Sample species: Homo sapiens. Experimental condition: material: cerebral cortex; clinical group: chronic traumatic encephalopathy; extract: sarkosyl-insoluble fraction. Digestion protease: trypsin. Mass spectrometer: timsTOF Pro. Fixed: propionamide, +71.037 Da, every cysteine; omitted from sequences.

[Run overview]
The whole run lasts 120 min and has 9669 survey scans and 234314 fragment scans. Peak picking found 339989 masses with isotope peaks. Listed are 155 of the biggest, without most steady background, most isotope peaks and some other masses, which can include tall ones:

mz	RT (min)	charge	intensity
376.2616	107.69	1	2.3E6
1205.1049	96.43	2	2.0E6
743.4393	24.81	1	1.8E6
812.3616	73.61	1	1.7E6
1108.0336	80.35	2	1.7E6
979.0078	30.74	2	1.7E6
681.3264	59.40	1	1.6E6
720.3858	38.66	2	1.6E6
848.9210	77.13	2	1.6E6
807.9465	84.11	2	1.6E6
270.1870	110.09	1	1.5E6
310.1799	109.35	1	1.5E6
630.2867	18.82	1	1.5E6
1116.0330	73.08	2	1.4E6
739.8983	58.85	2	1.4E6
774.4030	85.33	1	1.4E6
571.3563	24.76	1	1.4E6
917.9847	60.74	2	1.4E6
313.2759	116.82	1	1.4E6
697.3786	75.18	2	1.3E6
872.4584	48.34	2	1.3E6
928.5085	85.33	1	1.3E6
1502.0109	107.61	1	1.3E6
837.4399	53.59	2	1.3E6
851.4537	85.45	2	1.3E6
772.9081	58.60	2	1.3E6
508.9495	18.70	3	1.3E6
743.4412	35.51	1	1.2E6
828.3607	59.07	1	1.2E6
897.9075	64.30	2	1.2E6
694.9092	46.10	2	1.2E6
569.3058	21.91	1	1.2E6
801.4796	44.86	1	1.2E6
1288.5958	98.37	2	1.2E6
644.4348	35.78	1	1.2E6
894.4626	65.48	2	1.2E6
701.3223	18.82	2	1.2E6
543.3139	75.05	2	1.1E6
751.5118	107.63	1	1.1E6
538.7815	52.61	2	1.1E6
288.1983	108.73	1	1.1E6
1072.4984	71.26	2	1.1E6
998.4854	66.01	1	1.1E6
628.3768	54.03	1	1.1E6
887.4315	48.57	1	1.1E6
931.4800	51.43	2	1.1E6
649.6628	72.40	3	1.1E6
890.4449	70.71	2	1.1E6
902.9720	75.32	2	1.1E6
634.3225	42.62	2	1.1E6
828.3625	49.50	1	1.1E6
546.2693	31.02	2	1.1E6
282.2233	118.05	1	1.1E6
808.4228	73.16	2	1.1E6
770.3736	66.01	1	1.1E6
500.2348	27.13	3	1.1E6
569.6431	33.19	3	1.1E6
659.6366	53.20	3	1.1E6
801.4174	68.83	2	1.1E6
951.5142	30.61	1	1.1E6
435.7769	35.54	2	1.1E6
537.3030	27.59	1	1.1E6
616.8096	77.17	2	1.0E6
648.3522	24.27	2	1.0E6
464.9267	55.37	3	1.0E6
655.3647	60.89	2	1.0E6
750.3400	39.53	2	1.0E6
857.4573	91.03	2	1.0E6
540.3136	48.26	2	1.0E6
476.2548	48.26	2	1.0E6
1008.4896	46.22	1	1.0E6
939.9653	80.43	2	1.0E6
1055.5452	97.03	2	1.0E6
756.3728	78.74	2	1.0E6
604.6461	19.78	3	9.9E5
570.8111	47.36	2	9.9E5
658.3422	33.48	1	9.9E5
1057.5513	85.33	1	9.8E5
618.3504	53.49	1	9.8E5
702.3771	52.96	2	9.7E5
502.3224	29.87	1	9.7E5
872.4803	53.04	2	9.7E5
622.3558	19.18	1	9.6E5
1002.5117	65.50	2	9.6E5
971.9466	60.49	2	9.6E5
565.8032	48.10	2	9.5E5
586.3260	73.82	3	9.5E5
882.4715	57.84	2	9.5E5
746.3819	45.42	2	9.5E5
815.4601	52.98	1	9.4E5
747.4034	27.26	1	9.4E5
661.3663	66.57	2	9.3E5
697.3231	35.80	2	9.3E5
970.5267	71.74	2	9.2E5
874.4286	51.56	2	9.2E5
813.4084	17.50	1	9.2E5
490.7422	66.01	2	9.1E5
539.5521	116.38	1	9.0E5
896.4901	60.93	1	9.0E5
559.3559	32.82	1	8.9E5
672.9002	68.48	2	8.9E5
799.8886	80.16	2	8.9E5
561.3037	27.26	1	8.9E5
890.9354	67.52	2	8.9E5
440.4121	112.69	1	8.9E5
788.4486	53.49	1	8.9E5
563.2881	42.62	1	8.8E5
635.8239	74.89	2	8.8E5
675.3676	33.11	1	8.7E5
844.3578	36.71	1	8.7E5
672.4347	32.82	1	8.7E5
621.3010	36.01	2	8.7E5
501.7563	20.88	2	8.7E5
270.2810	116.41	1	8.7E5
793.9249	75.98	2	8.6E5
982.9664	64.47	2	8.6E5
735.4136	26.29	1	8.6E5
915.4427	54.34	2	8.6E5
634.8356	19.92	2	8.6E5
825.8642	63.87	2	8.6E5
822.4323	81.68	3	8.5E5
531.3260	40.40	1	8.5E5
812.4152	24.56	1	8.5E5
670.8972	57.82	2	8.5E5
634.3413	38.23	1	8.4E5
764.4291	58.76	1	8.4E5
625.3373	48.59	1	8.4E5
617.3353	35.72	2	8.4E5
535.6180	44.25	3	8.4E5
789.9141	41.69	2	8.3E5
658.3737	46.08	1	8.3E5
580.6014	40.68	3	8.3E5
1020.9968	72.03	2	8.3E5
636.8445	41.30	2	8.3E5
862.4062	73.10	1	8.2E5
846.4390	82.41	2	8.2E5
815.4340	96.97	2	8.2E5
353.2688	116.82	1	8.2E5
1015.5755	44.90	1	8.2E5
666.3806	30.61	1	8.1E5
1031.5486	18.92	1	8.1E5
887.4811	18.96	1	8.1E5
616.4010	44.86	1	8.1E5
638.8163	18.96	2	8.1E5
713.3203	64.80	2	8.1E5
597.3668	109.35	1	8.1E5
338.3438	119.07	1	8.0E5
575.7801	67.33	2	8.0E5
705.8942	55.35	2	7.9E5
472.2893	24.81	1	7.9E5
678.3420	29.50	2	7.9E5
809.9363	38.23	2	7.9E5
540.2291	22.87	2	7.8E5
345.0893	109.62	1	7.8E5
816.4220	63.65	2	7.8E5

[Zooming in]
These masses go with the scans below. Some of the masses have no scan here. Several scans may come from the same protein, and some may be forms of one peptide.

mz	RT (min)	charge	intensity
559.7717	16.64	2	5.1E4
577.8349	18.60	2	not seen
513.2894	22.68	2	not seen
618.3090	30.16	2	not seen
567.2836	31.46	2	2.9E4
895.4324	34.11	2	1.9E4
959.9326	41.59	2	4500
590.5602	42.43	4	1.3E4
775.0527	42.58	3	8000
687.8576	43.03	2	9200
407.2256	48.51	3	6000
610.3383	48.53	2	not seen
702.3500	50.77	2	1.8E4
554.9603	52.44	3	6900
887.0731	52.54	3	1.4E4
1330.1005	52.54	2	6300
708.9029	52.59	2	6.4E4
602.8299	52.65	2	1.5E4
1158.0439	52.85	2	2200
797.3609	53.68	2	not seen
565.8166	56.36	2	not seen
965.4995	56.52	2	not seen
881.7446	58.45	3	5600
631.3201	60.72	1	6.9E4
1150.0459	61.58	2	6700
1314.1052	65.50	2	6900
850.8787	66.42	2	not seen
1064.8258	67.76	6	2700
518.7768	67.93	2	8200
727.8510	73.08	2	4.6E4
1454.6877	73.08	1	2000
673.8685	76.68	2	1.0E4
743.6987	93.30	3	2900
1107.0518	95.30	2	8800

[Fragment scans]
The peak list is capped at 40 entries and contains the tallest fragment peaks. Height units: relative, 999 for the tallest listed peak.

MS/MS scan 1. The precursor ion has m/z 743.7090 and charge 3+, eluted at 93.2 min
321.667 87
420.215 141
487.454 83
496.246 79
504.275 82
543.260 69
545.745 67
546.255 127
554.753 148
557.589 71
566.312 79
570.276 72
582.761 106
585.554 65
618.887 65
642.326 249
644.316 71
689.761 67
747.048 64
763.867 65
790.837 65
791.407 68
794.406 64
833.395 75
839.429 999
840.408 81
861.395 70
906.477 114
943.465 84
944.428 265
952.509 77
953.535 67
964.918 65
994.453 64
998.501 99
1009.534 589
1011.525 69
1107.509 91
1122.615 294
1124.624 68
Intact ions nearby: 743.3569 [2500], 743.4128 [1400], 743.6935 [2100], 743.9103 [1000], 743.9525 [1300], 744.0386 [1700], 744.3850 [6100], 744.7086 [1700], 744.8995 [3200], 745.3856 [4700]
Interpreted peaks: y_7 = 839.429, y_7^2 = 420.215, y_8 = 952.509, y_9 = 1009.534, y_10 = 1122.615, y_13^2 = 794.406, b_6 = 642.326, b_8 = 944.428, int PVADY = 546.255
First choice: VM[Oxidation]LPGQCQYLGLPVADYFK (90%)

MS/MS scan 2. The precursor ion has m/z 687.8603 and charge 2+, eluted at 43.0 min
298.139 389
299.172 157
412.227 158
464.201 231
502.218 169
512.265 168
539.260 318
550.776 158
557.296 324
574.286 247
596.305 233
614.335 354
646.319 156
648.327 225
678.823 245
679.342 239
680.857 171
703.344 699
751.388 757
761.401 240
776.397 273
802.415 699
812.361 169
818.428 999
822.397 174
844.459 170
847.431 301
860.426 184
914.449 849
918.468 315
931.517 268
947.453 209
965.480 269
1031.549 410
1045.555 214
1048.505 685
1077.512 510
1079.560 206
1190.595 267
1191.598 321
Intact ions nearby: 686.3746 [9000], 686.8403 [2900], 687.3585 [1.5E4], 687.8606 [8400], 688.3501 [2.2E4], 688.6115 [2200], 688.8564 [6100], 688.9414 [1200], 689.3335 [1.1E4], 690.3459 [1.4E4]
Interpreted peaks: y_6 = 648.327, y_7 = 761.401, y_8 = 818.428, y_9 = 931.517, y_10 = 1045.555, b_5 = 557.296, b_6-H2O = 596.305, parent-NH3^2 = 679.342
First choice: VTENLGLDSEVAK (90%)

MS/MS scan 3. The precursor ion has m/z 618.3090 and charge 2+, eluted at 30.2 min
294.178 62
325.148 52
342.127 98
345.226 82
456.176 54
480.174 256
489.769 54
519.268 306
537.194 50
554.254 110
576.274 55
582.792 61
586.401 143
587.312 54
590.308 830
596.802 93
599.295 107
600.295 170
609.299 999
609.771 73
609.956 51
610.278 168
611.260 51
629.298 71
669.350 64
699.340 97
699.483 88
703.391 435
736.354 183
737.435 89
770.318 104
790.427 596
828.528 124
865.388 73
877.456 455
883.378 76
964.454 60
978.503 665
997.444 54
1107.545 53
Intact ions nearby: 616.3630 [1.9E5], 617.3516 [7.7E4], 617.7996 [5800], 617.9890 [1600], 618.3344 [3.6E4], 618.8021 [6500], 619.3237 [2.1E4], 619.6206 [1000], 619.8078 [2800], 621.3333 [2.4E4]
Interpreted peaks: y_3 = 345.226, y_4 = 519.268, y_5 = 590.308, y_6 = 703.391, y_7 = 790.427, y_8 = 877.456, y_9 = 978.503, y_10 = 1107.545, b_3-NH3 = 342.127, parent-H2O^2 = 609.299
First choice: QETSSLACGLR (99%)

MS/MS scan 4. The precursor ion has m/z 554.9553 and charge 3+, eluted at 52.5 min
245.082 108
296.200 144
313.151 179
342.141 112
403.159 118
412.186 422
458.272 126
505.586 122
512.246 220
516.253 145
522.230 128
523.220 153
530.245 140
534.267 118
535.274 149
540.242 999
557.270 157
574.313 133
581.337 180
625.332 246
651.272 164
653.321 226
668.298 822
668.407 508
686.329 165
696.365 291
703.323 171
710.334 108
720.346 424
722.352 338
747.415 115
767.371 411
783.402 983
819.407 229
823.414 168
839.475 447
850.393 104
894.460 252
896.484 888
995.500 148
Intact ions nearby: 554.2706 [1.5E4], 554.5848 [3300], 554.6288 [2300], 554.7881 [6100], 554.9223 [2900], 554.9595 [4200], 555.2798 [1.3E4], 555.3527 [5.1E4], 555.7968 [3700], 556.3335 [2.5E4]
Interpreted peaks: y_5 = 581.337, y_6 = 696.365, y_7 = 783.402, y_8 = 896.484, b_5 = 412.186, b_6 = 540.242, b_7 = 668.298, b_8 = 767.371, b_14^2 = 710.334, b_6-H2O = 522.230, b_6-NH3 = 523.220, b_7-NH3 = 651.272, a_6 = 512.246
First choice: DAT[Dehydrated]AAQQVLSDSLHPK (55%) / D[Dehydrated]ATAAQQVLSDSLHPK (35%)

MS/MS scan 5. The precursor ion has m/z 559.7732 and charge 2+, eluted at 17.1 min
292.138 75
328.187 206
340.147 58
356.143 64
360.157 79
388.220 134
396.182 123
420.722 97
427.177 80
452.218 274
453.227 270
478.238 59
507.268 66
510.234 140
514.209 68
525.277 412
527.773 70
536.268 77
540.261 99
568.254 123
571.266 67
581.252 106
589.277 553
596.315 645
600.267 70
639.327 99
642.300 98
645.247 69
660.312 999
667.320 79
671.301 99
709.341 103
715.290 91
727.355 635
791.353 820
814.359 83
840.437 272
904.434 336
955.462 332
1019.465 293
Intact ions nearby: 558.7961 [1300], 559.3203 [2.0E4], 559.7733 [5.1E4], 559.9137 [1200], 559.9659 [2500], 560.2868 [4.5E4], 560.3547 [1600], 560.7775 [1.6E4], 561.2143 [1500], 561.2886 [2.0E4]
Interpreted peaks: y_4 = 571.266, y_6 = 791.353, y_6^2 = 396.182, y_8 = 1019.465, y_8^2 = 510.234, b_3 = 328.187
First choice: VEVYGCSYK (75%)

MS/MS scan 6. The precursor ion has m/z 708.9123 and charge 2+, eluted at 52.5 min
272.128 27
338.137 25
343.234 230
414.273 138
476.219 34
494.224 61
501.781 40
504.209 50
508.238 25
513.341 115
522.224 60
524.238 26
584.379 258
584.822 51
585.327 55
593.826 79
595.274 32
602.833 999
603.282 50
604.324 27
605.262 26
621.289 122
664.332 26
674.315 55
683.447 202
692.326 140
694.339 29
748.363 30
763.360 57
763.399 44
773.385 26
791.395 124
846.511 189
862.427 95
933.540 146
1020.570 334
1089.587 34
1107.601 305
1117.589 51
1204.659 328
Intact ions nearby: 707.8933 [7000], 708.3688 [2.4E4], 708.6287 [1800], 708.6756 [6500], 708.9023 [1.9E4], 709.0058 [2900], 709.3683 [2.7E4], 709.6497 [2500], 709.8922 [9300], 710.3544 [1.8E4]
Interpreted peaks: y_3 = 343.234, y_4 = 414.273, y_5 = 513.341, y_6 = 584.379, y_7 = 683.447, y_8 = 846.511, y_9 = 933.540, y_10 = 1020.570, y_11 = 1107.601, y_12 = 1204.659, y_12^2 = 602.833, y_10-H2O^2 = 501.781, y_11-H2O = 1089.587, y_12-H2O^2 = 593.826, int SSY = 338.137, int PSSSY = 522.224, int PSSSYV = 621.289
First choice: LVPSSSYVAVAPVK (99%)

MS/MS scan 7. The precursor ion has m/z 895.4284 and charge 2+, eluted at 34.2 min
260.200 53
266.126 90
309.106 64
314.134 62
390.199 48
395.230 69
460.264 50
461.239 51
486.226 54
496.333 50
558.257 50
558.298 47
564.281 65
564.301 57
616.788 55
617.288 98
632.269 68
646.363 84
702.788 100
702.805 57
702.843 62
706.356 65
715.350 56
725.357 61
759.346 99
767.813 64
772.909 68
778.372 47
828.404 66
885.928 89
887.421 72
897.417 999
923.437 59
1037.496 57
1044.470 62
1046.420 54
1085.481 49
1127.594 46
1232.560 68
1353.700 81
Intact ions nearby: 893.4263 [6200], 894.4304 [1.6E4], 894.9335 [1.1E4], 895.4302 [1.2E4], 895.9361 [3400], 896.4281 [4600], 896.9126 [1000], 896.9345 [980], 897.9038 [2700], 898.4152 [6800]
Interpreted peaks: y_3 = 395.230, y_4 = 558.298, b_7 = 828.404, b_9 = 1085.481, b_10 = 1232.560, b_10^2 = 616.788
First choice: RANQQETEQFYFTK (90%)

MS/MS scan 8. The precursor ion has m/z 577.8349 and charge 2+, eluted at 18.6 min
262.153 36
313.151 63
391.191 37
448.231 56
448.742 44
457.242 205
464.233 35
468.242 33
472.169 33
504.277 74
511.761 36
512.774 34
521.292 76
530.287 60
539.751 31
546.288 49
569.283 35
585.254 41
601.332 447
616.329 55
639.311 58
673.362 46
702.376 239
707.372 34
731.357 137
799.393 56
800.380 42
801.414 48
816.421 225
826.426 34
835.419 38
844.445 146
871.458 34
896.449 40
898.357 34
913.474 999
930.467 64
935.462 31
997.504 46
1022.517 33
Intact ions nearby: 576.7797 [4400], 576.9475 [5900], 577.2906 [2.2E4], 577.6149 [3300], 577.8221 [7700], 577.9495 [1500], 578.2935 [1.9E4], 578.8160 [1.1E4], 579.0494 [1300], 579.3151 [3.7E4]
Interpreted peaks: y_2 = 262.153, y_3 = 391.191, y_4 = 504.277, y_5 = 601.332, y_6 = 702.376, y_7 = 816.421, y_8 = 913.474, y_8^2 = 457.242, y_9^2 = 521.292, y_7-NH3 = 799.393, y_8-NH3 = 896.449, y_8-H2O^2 = 448.231, y_9-NH3^2 = 512.774, int PNT = 313.151
First choice: LKPNTPLESR (99%)

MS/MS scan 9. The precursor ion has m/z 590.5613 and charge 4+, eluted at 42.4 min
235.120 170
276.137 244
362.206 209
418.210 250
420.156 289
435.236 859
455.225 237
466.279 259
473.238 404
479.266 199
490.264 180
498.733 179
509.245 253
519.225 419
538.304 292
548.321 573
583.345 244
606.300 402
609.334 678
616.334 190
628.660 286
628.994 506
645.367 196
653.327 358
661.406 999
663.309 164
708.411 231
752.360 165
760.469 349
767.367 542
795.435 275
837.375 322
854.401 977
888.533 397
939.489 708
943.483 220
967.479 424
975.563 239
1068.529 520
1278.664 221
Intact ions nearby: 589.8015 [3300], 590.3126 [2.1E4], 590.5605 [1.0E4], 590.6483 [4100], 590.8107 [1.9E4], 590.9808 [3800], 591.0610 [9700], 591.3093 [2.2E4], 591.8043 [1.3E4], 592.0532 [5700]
Interpreted peaks: y_3 = 362.206, y_4 = 490.264, y_5 = 653.327, y_6 = 767.367, y_7 = 854.401, y_8 = 967.479, y_9 = 1068.529, y_11 = 1278.664, y_16^3 = 628.660, b_2 = 276.137, y_4-NH3 = 473.238, y_7-NH3 = 837.375, int SLPH = 435.236, int HENK = 509.245, int PHENK = 606.300, y_16^3 isotope = 628.994
First choice: FQSLPHENKPLTLSNYQTNK (99%)

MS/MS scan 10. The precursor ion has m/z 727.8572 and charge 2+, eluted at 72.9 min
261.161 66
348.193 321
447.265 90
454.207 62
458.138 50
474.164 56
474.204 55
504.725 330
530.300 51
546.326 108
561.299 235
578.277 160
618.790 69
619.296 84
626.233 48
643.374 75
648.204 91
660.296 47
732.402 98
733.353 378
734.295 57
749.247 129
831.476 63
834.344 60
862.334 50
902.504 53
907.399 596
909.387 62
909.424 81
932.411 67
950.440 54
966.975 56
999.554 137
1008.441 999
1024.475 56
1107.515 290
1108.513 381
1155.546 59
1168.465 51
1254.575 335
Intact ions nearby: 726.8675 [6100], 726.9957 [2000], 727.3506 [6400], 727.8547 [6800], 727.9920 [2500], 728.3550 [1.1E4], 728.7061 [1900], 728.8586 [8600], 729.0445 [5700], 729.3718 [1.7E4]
Interpreted peaks: y_4 = 561.299, y_6 = 733.353, y_7 = 907.399, y_7^2 = 454.207, y_8 = 1008.441, y_8^2 = 504.725, y_9 = 1107.515, y_10 = 1254.575, b_3 = 348.193, b_4 = 447.265, y_10-H2O^2 = 618.790, b_5-H2O = 530.300, int IF = 261.161, int GDWD = 474.164, y_10-H2O^2 isotope = 619.296, y_9 isotope = 1108.513
First choice: SIFVTCGDWDLK (99%)

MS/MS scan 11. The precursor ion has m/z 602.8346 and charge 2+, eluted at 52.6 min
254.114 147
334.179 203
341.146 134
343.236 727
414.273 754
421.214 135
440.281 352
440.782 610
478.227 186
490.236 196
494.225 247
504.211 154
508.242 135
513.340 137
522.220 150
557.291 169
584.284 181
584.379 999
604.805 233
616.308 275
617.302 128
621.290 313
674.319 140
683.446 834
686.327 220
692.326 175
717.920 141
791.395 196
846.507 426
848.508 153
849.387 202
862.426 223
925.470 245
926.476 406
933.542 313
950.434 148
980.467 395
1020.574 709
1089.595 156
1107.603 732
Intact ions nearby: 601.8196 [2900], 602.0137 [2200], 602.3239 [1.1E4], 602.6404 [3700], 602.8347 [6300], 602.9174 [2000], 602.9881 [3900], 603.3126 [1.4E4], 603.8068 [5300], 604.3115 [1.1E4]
Against scan 6, the neutral mass is about 212.16 Da lighter. Recurring here: scan 6's y_4, y_5, y_6, y_7, y_8, y_9, y_10 and y_11.
Interpreted peaks: y_3 = 343.236, y_4 = 414.273, y_5 = 513.340, y_6 = 584.379, y_7 = 683.446, y_8 = 846.507, y_9 = 933.542, y_10 = 1020.574, y_11 = 1107.603, b_5 = 522.220, b_6 = 621.290, b_7 = 692.326, b_8 = 791.395, b_9 = 862.426, y_11-H2O = 1089.595, b_3-H2O = 254.114, b_4-H2O = 341.146, b_5-H2O = 504.211, b_7-H2O = 674.319, a_5 = 494.225, int YVA = 334.179
First choice: PSSSYVAVAPVK (99%)

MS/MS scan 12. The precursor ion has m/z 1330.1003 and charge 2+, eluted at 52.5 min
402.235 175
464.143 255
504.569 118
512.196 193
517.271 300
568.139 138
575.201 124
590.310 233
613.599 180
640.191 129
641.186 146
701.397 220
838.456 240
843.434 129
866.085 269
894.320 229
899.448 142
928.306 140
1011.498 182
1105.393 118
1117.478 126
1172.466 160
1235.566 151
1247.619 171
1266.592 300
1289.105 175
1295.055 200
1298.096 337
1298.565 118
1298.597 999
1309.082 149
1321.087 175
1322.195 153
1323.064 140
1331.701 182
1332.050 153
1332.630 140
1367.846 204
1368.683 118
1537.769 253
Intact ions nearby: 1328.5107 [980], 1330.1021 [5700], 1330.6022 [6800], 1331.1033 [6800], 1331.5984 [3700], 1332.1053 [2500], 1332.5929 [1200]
Interpreted peaks: y_4 = 517.271, y_6 = 701.397, y_7 = 838.456, y_12 = 1368.683, y_23^2 = 1235.566, b_8 = 894.320, b_10-H2O = 1105.393, parent-CH4SO^2 = 1298.096, parent-H2O^2 = 1321.087, parent-CH4SO^2 isotope = 1298.597
First choice: [Acetyl]-M[Oxidation]M[Oxidation]CGAPSATQPATAETQHIADQVR (90%)

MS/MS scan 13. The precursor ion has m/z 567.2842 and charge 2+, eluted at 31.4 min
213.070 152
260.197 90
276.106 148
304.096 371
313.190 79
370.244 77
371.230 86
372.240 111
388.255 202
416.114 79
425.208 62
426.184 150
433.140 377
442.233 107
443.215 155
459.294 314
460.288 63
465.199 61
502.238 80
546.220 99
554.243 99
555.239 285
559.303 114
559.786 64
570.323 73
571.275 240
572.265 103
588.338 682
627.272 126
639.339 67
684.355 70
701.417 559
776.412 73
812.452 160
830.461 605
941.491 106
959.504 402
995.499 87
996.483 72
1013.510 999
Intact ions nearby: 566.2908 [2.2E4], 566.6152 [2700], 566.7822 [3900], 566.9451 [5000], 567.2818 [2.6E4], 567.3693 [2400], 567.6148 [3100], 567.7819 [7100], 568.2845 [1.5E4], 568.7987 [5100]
Interpreted peaks: y_2 = 260.197, y_3 = 388.255, y_4 = 459.294, y_5 = 588.338, y_6 = 701.417, y_7 = 830.461, y_8 = 959.504, b_2 = 304.096, b_3 = 433.140, b_4 = 546.220, y_3-H2O = 370.244, y_3-NH3 = 371.230, y_5-H2O = 570.323, y_7-H2O = 812.452, y_8-H2O = 941.491, int LEAQ = 442.233, int ELEA = 443.215
First choice: CEELEAQLK (99%)

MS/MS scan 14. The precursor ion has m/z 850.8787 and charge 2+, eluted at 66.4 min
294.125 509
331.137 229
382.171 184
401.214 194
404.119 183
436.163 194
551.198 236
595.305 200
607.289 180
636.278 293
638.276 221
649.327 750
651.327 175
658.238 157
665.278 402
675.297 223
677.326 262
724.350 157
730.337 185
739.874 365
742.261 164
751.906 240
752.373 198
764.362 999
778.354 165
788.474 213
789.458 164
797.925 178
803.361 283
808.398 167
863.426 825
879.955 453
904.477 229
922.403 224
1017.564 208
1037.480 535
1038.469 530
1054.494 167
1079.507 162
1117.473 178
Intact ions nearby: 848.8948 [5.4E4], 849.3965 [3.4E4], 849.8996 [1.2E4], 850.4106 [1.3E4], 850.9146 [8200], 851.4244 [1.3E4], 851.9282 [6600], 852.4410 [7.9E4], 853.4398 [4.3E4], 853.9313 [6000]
Interpreted peaks: y_5 = 649.327, y_6 = 764.362, y_7 = 863.426, y_8 = 1037.480, b_3 = 436.163, b_4 = 551.198, a_2 = 294.125
First choice: FCNDLCVDPTEFR (99%)

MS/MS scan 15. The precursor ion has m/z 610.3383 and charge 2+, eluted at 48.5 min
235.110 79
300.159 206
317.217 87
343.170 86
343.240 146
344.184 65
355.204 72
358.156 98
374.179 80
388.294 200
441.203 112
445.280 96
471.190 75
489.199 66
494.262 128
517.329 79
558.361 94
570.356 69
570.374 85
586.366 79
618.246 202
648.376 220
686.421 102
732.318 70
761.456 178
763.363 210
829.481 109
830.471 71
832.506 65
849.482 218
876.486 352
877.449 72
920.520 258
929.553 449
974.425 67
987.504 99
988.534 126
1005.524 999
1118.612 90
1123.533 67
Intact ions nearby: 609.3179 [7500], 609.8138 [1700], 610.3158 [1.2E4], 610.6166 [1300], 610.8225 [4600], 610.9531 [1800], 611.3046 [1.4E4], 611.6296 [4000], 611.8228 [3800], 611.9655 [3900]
Interpreted peaks: y_3 = 388.294, y_4 = 517.329, y_5 = 648.376, y_6 = 761.456, y_7 = 876.486, y_8 = 1005.524, y_9 = 1118.612, b_3 = 344.184, y_8-H2O = 987.504, y_8-H2O^2 = 494.262, b_4-H2O = 441.203, int EDIM = 489.199
First choice: TIEDIMELKK (99%)

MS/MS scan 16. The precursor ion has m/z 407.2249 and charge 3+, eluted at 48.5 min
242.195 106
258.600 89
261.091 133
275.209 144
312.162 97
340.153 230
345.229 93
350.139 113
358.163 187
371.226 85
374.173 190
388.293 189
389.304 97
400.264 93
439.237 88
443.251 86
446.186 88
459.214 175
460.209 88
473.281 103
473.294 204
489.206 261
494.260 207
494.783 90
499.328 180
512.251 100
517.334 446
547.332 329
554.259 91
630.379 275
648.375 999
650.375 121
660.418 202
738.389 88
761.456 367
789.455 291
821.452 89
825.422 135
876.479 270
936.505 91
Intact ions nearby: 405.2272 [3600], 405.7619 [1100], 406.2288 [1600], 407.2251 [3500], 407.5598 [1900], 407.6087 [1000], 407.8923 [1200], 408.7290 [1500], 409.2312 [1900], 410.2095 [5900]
Same neutral mass as scan 15, in a different charge state and at about the same time. The peaks in common include scan 15's y_3, y_4, y_5, y_6 and y_7.
Interpreted peaks: y_2 = 275.209, y_3 = 388.293, y_4 = 517.334, y_5 = 648.375, y_6 = 761.456, y_7 = 876.479, b_4 = 459.214, y_4-H2O = 499.328, y_8-H2O^2 = 494.260, int ME = 261.091, int IED = 358.163, int ELK = 371.226, int IME = 374.173
First choice: TIEDIMELKK (99%)

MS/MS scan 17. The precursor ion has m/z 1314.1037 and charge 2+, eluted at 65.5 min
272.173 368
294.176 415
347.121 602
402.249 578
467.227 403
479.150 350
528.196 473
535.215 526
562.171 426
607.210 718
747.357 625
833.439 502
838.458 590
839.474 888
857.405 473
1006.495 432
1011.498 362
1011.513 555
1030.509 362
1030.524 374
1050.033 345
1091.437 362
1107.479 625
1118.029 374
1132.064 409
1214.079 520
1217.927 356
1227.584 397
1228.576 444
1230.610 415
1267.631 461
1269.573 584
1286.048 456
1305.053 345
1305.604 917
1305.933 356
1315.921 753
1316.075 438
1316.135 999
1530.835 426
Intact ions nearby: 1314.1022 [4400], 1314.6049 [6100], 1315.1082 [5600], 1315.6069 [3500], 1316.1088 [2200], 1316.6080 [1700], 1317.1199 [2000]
Interpreted peaks: y_3 = 402.249, y_7 = 838.458, y_23^2 = 1227.584, b_3 = 479.150, b_5 = 607.210, b_10 = 1091.437, parent-NH3^2 = 1305.604
First choice: [Acetyl]-MMCGAPSATQPATAETQHIADQVR (90%)

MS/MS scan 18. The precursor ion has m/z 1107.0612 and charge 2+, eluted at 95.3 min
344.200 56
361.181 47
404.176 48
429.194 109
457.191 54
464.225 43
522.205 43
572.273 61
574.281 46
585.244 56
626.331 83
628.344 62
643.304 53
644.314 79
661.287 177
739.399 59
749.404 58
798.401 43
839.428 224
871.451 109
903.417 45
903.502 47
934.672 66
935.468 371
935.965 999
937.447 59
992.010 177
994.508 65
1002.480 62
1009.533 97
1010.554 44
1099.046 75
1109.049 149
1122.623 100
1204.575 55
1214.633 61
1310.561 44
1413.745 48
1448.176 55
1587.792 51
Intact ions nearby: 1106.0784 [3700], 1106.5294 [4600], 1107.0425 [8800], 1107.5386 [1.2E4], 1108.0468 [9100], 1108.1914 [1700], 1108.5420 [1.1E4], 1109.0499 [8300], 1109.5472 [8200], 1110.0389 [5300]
Against scan 1, this peptide measures about 16.00 Da lighter. The peaks in common include that scan's y_7, y_9 and y_10. Moved by the same mass: scan 1's b_6 to 626.331.
Interpreted peaks: y_4 = 572.273, y_5 = 643.304, y_7 = 839.428, y_9 = 1009.533, y_10 = 1122.623, y_12 = 1413.745, y_13 = 1587.792, y_16^2 = 935.468, y_17^2 = 992.010, b_3 = 344.200, b_6 = 626.331, b_10 = 1204.575, int PGQCQ = 585.244
First choice: VMLPGQCQYLGLPVADYFK (99%)

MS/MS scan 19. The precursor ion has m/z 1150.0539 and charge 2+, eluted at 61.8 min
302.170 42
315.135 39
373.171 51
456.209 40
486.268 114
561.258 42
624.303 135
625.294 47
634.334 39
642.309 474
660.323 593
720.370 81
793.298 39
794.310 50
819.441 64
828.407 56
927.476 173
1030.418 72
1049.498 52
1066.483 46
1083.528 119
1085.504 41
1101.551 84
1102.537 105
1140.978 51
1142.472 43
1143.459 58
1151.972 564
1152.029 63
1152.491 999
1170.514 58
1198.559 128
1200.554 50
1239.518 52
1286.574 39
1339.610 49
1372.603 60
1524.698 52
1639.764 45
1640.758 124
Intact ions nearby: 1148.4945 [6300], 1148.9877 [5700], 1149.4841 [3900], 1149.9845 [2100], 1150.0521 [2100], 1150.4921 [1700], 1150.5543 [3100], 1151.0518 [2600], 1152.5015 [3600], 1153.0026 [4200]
Interpreted peaks: y_3 = 302.170, y_12 = 1198.559, y_14 = 1372.603, y_17 = 1639.764, b_4 = 373.171, b_6 = 561.258, b_7 = 660.323, b_9 = 828.407, b_10 = 927.476, b_12 = 1101.551, y_16-H2O = 1524.698, b_5-H2O = 456.209, b_7-H2O = 642.309, b_12-H2O = 1083.528
First choice: SSPTTSVPAVSSPPMGNQSGQSVP (90%)

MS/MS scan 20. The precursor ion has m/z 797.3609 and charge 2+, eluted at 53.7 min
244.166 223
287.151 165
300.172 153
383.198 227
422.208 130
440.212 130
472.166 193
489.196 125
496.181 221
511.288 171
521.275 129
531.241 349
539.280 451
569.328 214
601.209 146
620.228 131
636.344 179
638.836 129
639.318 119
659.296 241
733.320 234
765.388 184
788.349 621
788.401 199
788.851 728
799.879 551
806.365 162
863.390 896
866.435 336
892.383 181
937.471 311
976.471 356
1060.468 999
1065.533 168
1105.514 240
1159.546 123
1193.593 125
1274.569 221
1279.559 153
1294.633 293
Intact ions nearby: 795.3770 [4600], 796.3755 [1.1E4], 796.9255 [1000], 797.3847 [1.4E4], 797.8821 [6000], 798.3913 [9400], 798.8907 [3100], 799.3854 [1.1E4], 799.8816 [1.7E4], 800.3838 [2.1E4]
Interpreted peaks: y_2 = 244.166, y_5 = 531.241, y_6 = 659.296, y_7 = 806.365, y_8 = 863.390, y_9 = 976.471, y_10 = 1105.514, y_11 = 1279.559, y_12^2 = 733.320, b_3 = 489.196, b_6 = 788.349, b_3-NH3 = 472.166, b_4-NH3 = 601.209, a_2 = 287.151, parent-NH3^2 = 788.851
First choice: QWCEIGFQGDDPK (99%)

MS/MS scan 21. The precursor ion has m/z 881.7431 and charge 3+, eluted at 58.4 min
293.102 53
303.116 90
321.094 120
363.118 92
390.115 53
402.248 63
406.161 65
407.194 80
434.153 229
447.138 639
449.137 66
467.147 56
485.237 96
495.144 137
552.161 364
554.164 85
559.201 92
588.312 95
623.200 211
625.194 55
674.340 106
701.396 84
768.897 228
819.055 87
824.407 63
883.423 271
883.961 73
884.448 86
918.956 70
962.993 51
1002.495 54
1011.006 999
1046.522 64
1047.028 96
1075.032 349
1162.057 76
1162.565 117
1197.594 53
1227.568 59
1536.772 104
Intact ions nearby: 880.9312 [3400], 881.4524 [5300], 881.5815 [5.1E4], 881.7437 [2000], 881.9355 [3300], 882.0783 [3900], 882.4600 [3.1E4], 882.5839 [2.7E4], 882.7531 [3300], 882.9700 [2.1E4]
Interpreted peaks: y_3 = 402.248, y_5 = 588.312, y_6 = 701.396, y_14 = 1536.772, y_14^2 = 768.897, y_17^2 = 918.956, y_19^2 = 1011.006, y_20^2 = 1046.522, y_21^2 = 1075.032, y_22^2 = 1162.057, y_23^2 = 1227.568, b_2 = 321.094, b_3 = 495.144, b_4 = 552.161, b_5 = 623.200, y_15-NH3^2 = 824.407, y_19-NH3^2 = 1002.495, b_5-CH4SO = 559.201, a_2 = 293.102, a_3 = 467.147, int MCG = 363.118, int MCGA = 434.153, int PSATQ = 485.237, y_20^2 isotope = 1047.028, y_22^2 isotope = 1162.565
First choice: [Acetyl]-M[Oxidation]MCGAPSATQPATAETQHIADQVR (70%) / [Acetyl]-MM[Oxidation]CGAPSATQPATAETQHIADQVR (20%)

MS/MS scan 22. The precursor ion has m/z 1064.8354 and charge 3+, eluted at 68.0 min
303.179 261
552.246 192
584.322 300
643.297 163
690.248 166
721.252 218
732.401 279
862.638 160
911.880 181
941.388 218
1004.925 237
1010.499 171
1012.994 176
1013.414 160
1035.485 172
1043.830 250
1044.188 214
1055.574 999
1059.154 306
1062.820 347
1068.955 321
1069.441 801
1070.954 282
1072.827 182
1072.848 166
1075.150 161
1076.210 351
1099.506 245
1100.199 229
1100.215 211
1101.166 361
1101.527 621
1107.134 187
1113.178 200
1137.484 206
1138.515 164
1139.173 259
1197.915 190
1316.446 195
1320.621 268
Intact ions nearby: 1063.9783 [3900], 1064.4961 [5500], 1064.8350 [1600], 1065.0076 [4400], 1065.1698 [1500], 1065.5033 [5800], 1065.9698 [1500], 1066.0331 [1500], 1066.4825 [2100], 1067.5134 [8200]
Interpreted peaks: no ion series assigned
First choice: unassigned

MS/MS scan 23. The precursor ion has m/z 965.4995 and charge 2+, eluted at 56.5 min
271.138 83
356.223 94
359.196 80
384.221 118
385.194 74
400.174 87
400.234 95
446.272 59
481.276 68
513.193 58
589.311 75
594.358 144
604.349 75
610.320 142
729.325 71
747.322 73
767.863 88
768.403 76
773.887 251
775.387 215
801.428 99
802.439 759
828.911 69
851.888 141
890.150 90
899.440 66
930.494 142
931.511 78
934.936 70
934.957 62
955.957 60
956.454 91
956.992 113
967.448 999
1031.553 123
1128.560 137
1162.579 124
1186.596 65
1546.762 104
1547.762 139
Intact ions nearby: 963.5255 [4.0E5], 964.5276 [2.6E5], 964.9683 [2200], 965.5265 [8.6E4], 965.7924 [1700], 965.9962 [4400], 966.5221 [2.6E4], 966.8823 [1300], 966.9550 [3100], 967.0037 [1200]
Interpreted peaks: y_4 = 446.272, y_6 = 604.349, y_8 = 802.439, y_9 = 930.494, y_10 = 1031.553, y_11 = 1162.579, y_14 = 1546.762, y_14^2 = 773.887, b_4 = 384.221, b_5 = 481.276, b_6 = 594.358, b_7 = 768.403, b_8 = 899.440, b_10 = 1128.560, y_15-H2O^2 = 828.911, parent-NH3^2 = 956.992, int AAQ = 271.138, y_14 isotope = 1547.762
First choice: LAAQPLCMTQPTASGTLR (99%)

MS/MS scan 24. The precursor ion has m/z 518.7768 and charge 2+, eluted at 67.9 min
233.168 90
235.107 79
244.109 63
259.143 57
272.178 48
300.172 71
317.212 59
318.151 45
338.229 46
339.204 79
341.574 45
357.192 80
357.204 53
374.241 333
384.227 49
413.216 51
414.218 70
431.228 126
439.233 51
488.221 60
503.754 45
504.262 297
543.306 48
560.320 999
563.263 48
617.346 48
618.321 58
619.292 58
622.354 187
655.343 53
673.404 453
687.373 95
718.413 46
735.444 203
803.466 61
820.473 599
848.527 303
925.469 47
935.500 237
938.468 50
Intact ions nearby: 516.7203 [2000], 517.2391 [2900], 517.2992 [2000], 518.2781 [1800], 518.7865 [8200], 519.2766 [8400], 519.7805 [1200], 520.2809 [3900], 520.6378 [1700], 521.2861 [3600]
Interpreted peaks: y_5 = 560.320, y_6 = 673.404, b_2 = 235.107, int LWG = 357.192
First choice: FSELLWGGK (40%)

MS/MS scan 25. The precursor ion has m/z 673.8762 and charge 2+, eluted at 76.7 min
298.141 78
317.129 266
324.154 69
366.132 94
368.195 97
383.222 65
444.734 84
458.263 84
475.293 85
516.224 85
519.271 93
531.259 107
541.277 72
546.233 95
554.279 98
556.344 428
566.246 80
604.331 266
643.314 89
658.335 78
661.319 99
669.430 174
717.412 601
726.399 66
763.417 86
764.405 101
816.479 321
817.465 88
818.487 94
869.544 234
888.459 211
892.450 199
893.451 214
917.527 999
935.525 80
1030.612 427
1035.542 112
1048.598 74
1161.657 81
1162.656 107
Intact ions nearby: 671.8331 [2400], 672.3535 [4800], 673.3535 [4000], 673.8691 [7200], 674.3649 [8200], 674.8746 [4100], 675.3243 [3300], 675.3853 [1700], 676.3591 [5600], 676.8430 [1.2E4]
Interpreted peaks: y_4 = 475.293, y_5 = 604.331, y_6 = 717.412, y_7 = 816.479, y_8 = 917.527, y_9 = 1030.612, y_10 = 1161.657, b_3 = 317.129, b_5 = 531.259, y_4-NH3 = 458.263, b_7-NH3 = 726.399, y_10 isotope = 1162.656
First choice: NAMITVLENTIK (99%)

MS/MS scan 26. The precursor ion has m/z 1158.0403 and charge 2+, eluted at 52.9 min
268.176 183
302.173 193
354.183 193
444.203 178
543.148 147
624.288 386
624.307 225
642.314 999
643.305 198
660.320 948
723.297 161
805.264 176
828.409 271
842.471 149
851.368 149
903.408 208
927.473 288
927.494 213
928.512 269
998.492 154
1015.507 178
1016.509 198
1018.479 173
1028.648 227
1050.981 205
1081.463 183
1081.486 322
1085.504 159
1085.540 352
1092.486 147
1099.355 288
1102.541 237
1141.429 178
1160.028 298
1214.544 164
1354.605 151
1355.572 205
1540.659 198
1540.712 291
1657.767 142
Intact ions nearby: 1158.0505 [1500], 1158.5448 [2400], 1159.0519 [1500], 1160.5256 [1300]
Relative to scan 19, this peptide measures about 15.97 Da heavier. The peaks in common include scan 19's b_7, b_9, b_10 and y_3. Shifted by that mass: that scan's y_12 to 1214.544.
Interpreted peaks: y_3 = 302.173, y_12 = 1214.544, b_7 = 660.320, b_9 = 828.409, b_10 = 927.473, y_16-H2O = 1540.712, b_7-H2O = 642.314
First choice: SSPTTSVPAVSSPPM[Oxidation]GNQSGQSVP (60%)

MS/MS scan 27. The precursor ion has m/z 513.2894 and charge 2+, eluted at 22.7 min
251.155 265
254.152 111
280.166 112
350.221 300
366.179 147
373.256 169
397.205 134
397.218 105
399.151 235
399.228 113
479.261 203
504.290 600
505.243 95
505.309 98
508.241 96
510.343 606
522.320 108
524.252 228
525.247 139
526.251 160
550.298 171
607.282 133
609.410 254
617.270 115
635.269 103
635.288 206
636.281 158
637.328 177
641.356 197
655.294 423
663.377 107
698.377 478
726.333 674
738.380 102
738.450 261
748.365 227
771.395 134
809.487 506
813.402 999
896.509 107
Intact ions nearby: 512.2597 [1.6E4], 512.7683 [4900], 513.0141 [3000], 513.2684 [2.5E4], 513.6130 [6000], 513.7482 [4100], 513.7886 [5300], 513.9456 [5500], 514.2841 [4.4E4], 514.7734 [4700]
Interpreted peaks: y_4 = 510.343, y_5 = 609.410, y_6 = 738.450, y_7 = 809.487, y_8 = 896.509, b_4-H2O = 399.151, b_6-H2O = 635.269, b_7-H2O = 748.365, parent-H2O^2 = 504.290, int VHL = 350.221, int EVH = 366.179, int EVHL = 479.261
First choice: ESAEVHLIK (99%)

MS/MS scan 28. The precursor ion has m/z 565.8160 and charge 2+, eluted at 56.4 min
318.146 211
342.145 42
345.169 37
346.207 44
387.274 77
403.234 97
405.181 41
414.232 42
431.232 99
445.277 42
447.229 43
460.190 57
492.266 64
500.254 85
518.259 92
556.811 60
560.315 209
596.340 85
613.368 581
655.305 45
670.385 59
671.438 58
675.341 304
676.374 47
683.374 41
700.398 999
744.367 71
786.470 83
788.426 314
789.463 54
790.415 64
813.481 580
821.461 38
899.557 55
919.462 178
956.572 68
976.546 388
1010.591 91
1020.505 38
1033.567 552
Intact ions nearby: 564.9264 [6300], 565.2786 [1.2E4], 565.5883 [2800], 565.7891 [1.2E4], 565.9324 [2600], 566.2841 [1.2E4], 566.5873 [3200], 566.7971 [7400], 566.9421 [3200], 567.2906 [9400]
Interpreted peaks: y_3 = 346.207, y_4 = 445.277, y_6 = 671.438, y_7 = 786.470, y_8 = 899.557, y_9 = 956.572, b_4 = 460.190, parent-H2O^2 = 556.811
First choice: CGLDLIVQAK (90%)

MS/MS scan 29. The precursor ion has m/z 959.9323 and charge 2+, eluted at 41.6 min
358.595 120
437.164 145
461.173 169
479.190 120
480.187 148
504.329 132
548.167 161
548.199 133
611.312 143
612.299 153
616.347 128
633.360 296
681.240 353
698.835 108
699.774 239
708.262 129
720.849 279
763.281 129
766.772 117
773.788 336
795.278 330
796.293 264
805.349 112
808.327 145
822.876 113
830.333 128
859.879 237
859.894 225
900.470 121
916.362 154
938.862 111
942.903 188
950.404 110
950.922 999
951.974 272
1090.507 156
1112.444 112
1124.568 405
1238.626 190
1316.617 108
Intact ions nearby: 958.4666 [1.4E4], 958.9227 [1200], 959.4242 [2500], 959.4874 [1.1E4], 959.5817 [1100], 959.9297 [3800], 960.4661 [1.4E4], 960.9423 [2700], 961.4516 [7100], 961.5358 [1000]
Interpreted peaks: y_4 = 504.329, y_5 = 633.360, y_9 = 1124.568, y_10 = 1238.626, y_12^2 = 720.849, y_14^2 = 859.894, b_6 = 681.240, b_7 = 795.278, b_12^2 = 708.262, b_13^2 = 773.788, b_14^2 = 830.333, y_5-NH3 = 616.347, y_10-NH3^2 = 611.312, b_4-H2O = 461.173, b_5-H2O = 548.199, parent-H2O^2 = 950.922, int AYDS = 437.164
First choice: EAYDSDNPQHEEMLLK (99%)

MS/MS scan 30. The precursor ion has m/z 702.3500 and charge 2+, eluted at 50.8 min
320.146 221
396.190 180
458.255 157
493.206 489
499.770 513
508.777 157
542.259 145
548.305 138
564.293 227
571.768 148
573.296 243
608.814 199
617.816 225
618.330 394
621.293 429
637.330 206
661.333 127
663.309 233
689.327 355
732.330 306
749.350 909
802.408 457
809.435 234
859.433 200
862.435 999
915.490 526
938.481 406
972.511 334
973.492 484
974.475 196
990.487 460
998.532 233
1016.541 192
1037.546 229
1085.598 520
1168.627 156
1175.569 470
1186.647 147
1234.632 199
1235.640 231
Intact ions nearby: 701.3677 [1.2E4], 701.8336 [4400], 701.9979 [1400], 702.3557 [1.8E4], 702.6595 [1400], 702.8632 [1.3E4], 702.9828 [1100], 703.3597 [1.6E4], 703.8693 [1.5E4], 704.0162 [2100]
Interpreted peaks: y_5 = 621.293, y_6 = 749.350, y_7 = 862.435, y_8 = 990.487, y_10 = 1175.569, b_5 = 542.259, y_6-NH3 = 732.330, b_4-H2O = 396.190, b_6-H2O = 637.330
First choice: EVGQQLQDDLMK (90%)

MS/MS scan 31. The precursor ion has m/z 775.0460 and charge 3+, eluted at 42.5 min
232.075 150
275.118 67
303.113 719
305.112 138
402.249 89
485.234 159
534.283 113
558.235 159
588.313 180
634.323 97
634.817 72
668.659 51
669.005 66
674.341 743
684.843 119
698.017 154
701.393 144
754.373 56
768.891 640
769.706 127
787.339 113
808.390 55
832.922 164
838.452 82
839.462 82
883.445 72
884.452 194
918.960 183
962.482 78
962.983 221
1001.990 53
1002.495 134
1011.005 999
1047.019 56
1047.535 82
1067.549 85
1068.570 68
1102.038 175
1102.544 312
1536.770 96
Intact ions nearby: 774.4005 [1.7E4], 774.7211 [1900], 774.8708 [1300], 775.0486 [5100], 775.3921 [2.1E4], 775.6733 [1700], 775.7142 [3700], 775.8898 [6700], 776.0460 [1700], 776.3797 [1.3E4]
Interpreted peaks: y_3 = 402.249, y_5 = 588.313, y_6 = 701.393, y_7 = 838.452, y_9 = 1067.549, y_9^2 = 534.283, y_11^2 = 634.323, y_12^2 = 684.843, y_14 = 1536.770, y_14^2 = 768.891, y_15^2 = 832.922, y_16^2 = 883.445, y_17^2 = 918.960, y_18^2 = 962.482, y_19^2 = 1011.005, y_19^3 = 674.341, y_20^3 = 698.017, b_2 = 232.075, b_3 = 303.113, b_6 = 558.235, b_8 = 787.339, y_19-H2O^2 = 1001.990, y_19-NH3^2 = 1002.495, a_3 = 275.118, int PSATQ = 485.234, y_7 isotope = 839.462
First choice: CGAPSATQPATAETQHIADQVR (99%)

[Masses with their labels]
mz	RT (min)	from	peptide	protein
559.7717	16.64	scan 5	VEVYGCSYK (uncertain)	CNTNAP5, if the peptide is right
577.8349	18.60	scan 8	LKPNTPLESR	ELMOD1
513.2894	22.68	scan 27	ESAEVHLIK	CCDC92
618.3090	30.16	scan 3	QETSSLACGLR	ARFGEF1
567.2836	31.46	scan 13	CEELEAQLK	CCDC92
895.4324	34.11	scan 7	RANQQETEQFYFTK	SRGAP2
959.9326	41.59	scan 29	EAYDSDNPQHEEMLLK	ELMOD1
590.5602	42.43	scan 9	FQSLPHENKPLTLSNYQTNK	CSTB
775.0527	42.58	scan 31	CGAPSATQPATAETQHIADQVR	CSTB
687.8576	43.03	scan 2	VTENLGLDSEVAK	CNTNAP5
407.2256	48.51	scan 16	TIEDIMELKK	ELMOD1
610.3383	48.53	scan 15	TIEDIMELKK	ELMOD1
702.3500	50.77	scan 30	EVGQQLQDDLMK	SRGAP2 (or a close relative)
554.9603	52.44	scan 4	DAT[Dehydrated]AAQQVLSDSLHPK (site uncertain)	ELMOD1
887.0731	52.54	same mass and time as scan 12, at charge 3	[Acetyl]-M[Oxidation]M[Oxidation]CGAPSATQPATAETQHIADQVR	CSTB
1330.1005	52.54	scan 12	[Acetyl]-M[Oxidation]M[Oxidation]CGAPSATQPATAETQHIADQVR	CSTB
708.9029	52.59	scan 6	LVPSSSYVAVAPVK	ATP2B4 (or a close relative)
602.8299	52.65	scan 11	PSSSYVAVAPVK	ATP2B4 (or a close relative)
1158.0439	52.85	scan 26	SSPTTSVPAVSSPPM[Oxidation]GNQSGQSVP (uncertain)	ATP2B4 (or a close relative), if the peptide is right
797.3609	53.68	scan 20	QWCEIGFQGDDPK	ELMOD1
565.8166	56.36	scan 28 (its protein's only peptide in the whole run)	CGLDLIVQAK	DDX20 (rests on one peptide)
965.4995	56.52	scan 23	LAAQPLCMTQPTASGTLR	RTKN
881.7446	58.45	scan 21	[Acetyl]-M[Oxidation]MCGAPSATQPATAETQHIADQVR (site uncertain)	CSTB
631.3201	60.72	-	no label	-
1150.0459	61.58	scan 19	SSPTTSVPAVSSPPMGNQSGQSVP	ATP2B4 (or a close relative)
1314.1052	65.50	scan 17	[Acetyl]-MMCGAPSATQPATAETQHIADQVR	CSTB
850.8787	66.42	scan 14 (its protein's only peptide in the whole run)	FCNDLCVDPTEFR	DCUN1D3 (rests on one peptide)
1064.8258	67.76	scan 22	no label	-
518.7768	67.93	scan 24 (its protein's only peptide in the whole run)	FSELLWGGK (only a guess)	IL17RB, if the peptide is right (rests on one peptide)
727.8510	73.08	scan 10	SIFVTCGDWDLK	ERI3
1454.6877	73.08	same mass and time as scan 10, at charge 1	SIFVTCGDWDLK	ERI3
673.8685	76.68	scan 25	NAMITVLENTIK	CCDC92
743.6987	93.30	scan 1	VM[Oxidation]LPGQCQYLGLPVADYFK	ERI3
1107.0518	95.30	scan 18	VMLPGQCQYLGLPVADYFK	ERI3

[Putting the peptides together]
- Scans 1, 10 and 18: 2 peptides of ERI1 exoribonuclease 3 (ERI3, O43414). These scans cover residues 240-270 of its 337 residues.
- Scans 4, 8, 15, 16, 20 and 29: 5 peptides of ELMO domain-containing protein 1 (ELMOD1, Q8N336). These scans cover residues 80-89, 125-140, 145-154, 158-170 and 191-206 of its 334 residues.
- Scans 6, 11 and 19: 3 peptides of Isoform XA of Plasma membrane calcium-transporting ATPase 4 (ATP2B4, P23634-2). These scans cover residues 1133-1170 of its 1170 residues. Each could also come from a close relative. Scan 26 may belong here too.
- Scans 7 and 30: 2 peptides of SLIT-ROBO Rho GTPase-activating protein 2 (SRGAP2, O75044). These scans cover residues 144-155 and 440-453 of its 1071 residues. 1 of the peptides could also come from a close relative.
- Scans 9, 12, 17, 21 and 31: 3 peptides of Cystatin-B (CSTB, P04080). These scans cover residues 1-24 and 70-89 of its 98 residues.
- Scans 13, 25 and 27: 3 peptides of Coiled-coil domain-containing protein 92 (CCDC92, Q53HC0). These scans cover residues 88-96, 113-124 and 251-259 of its 331 residues.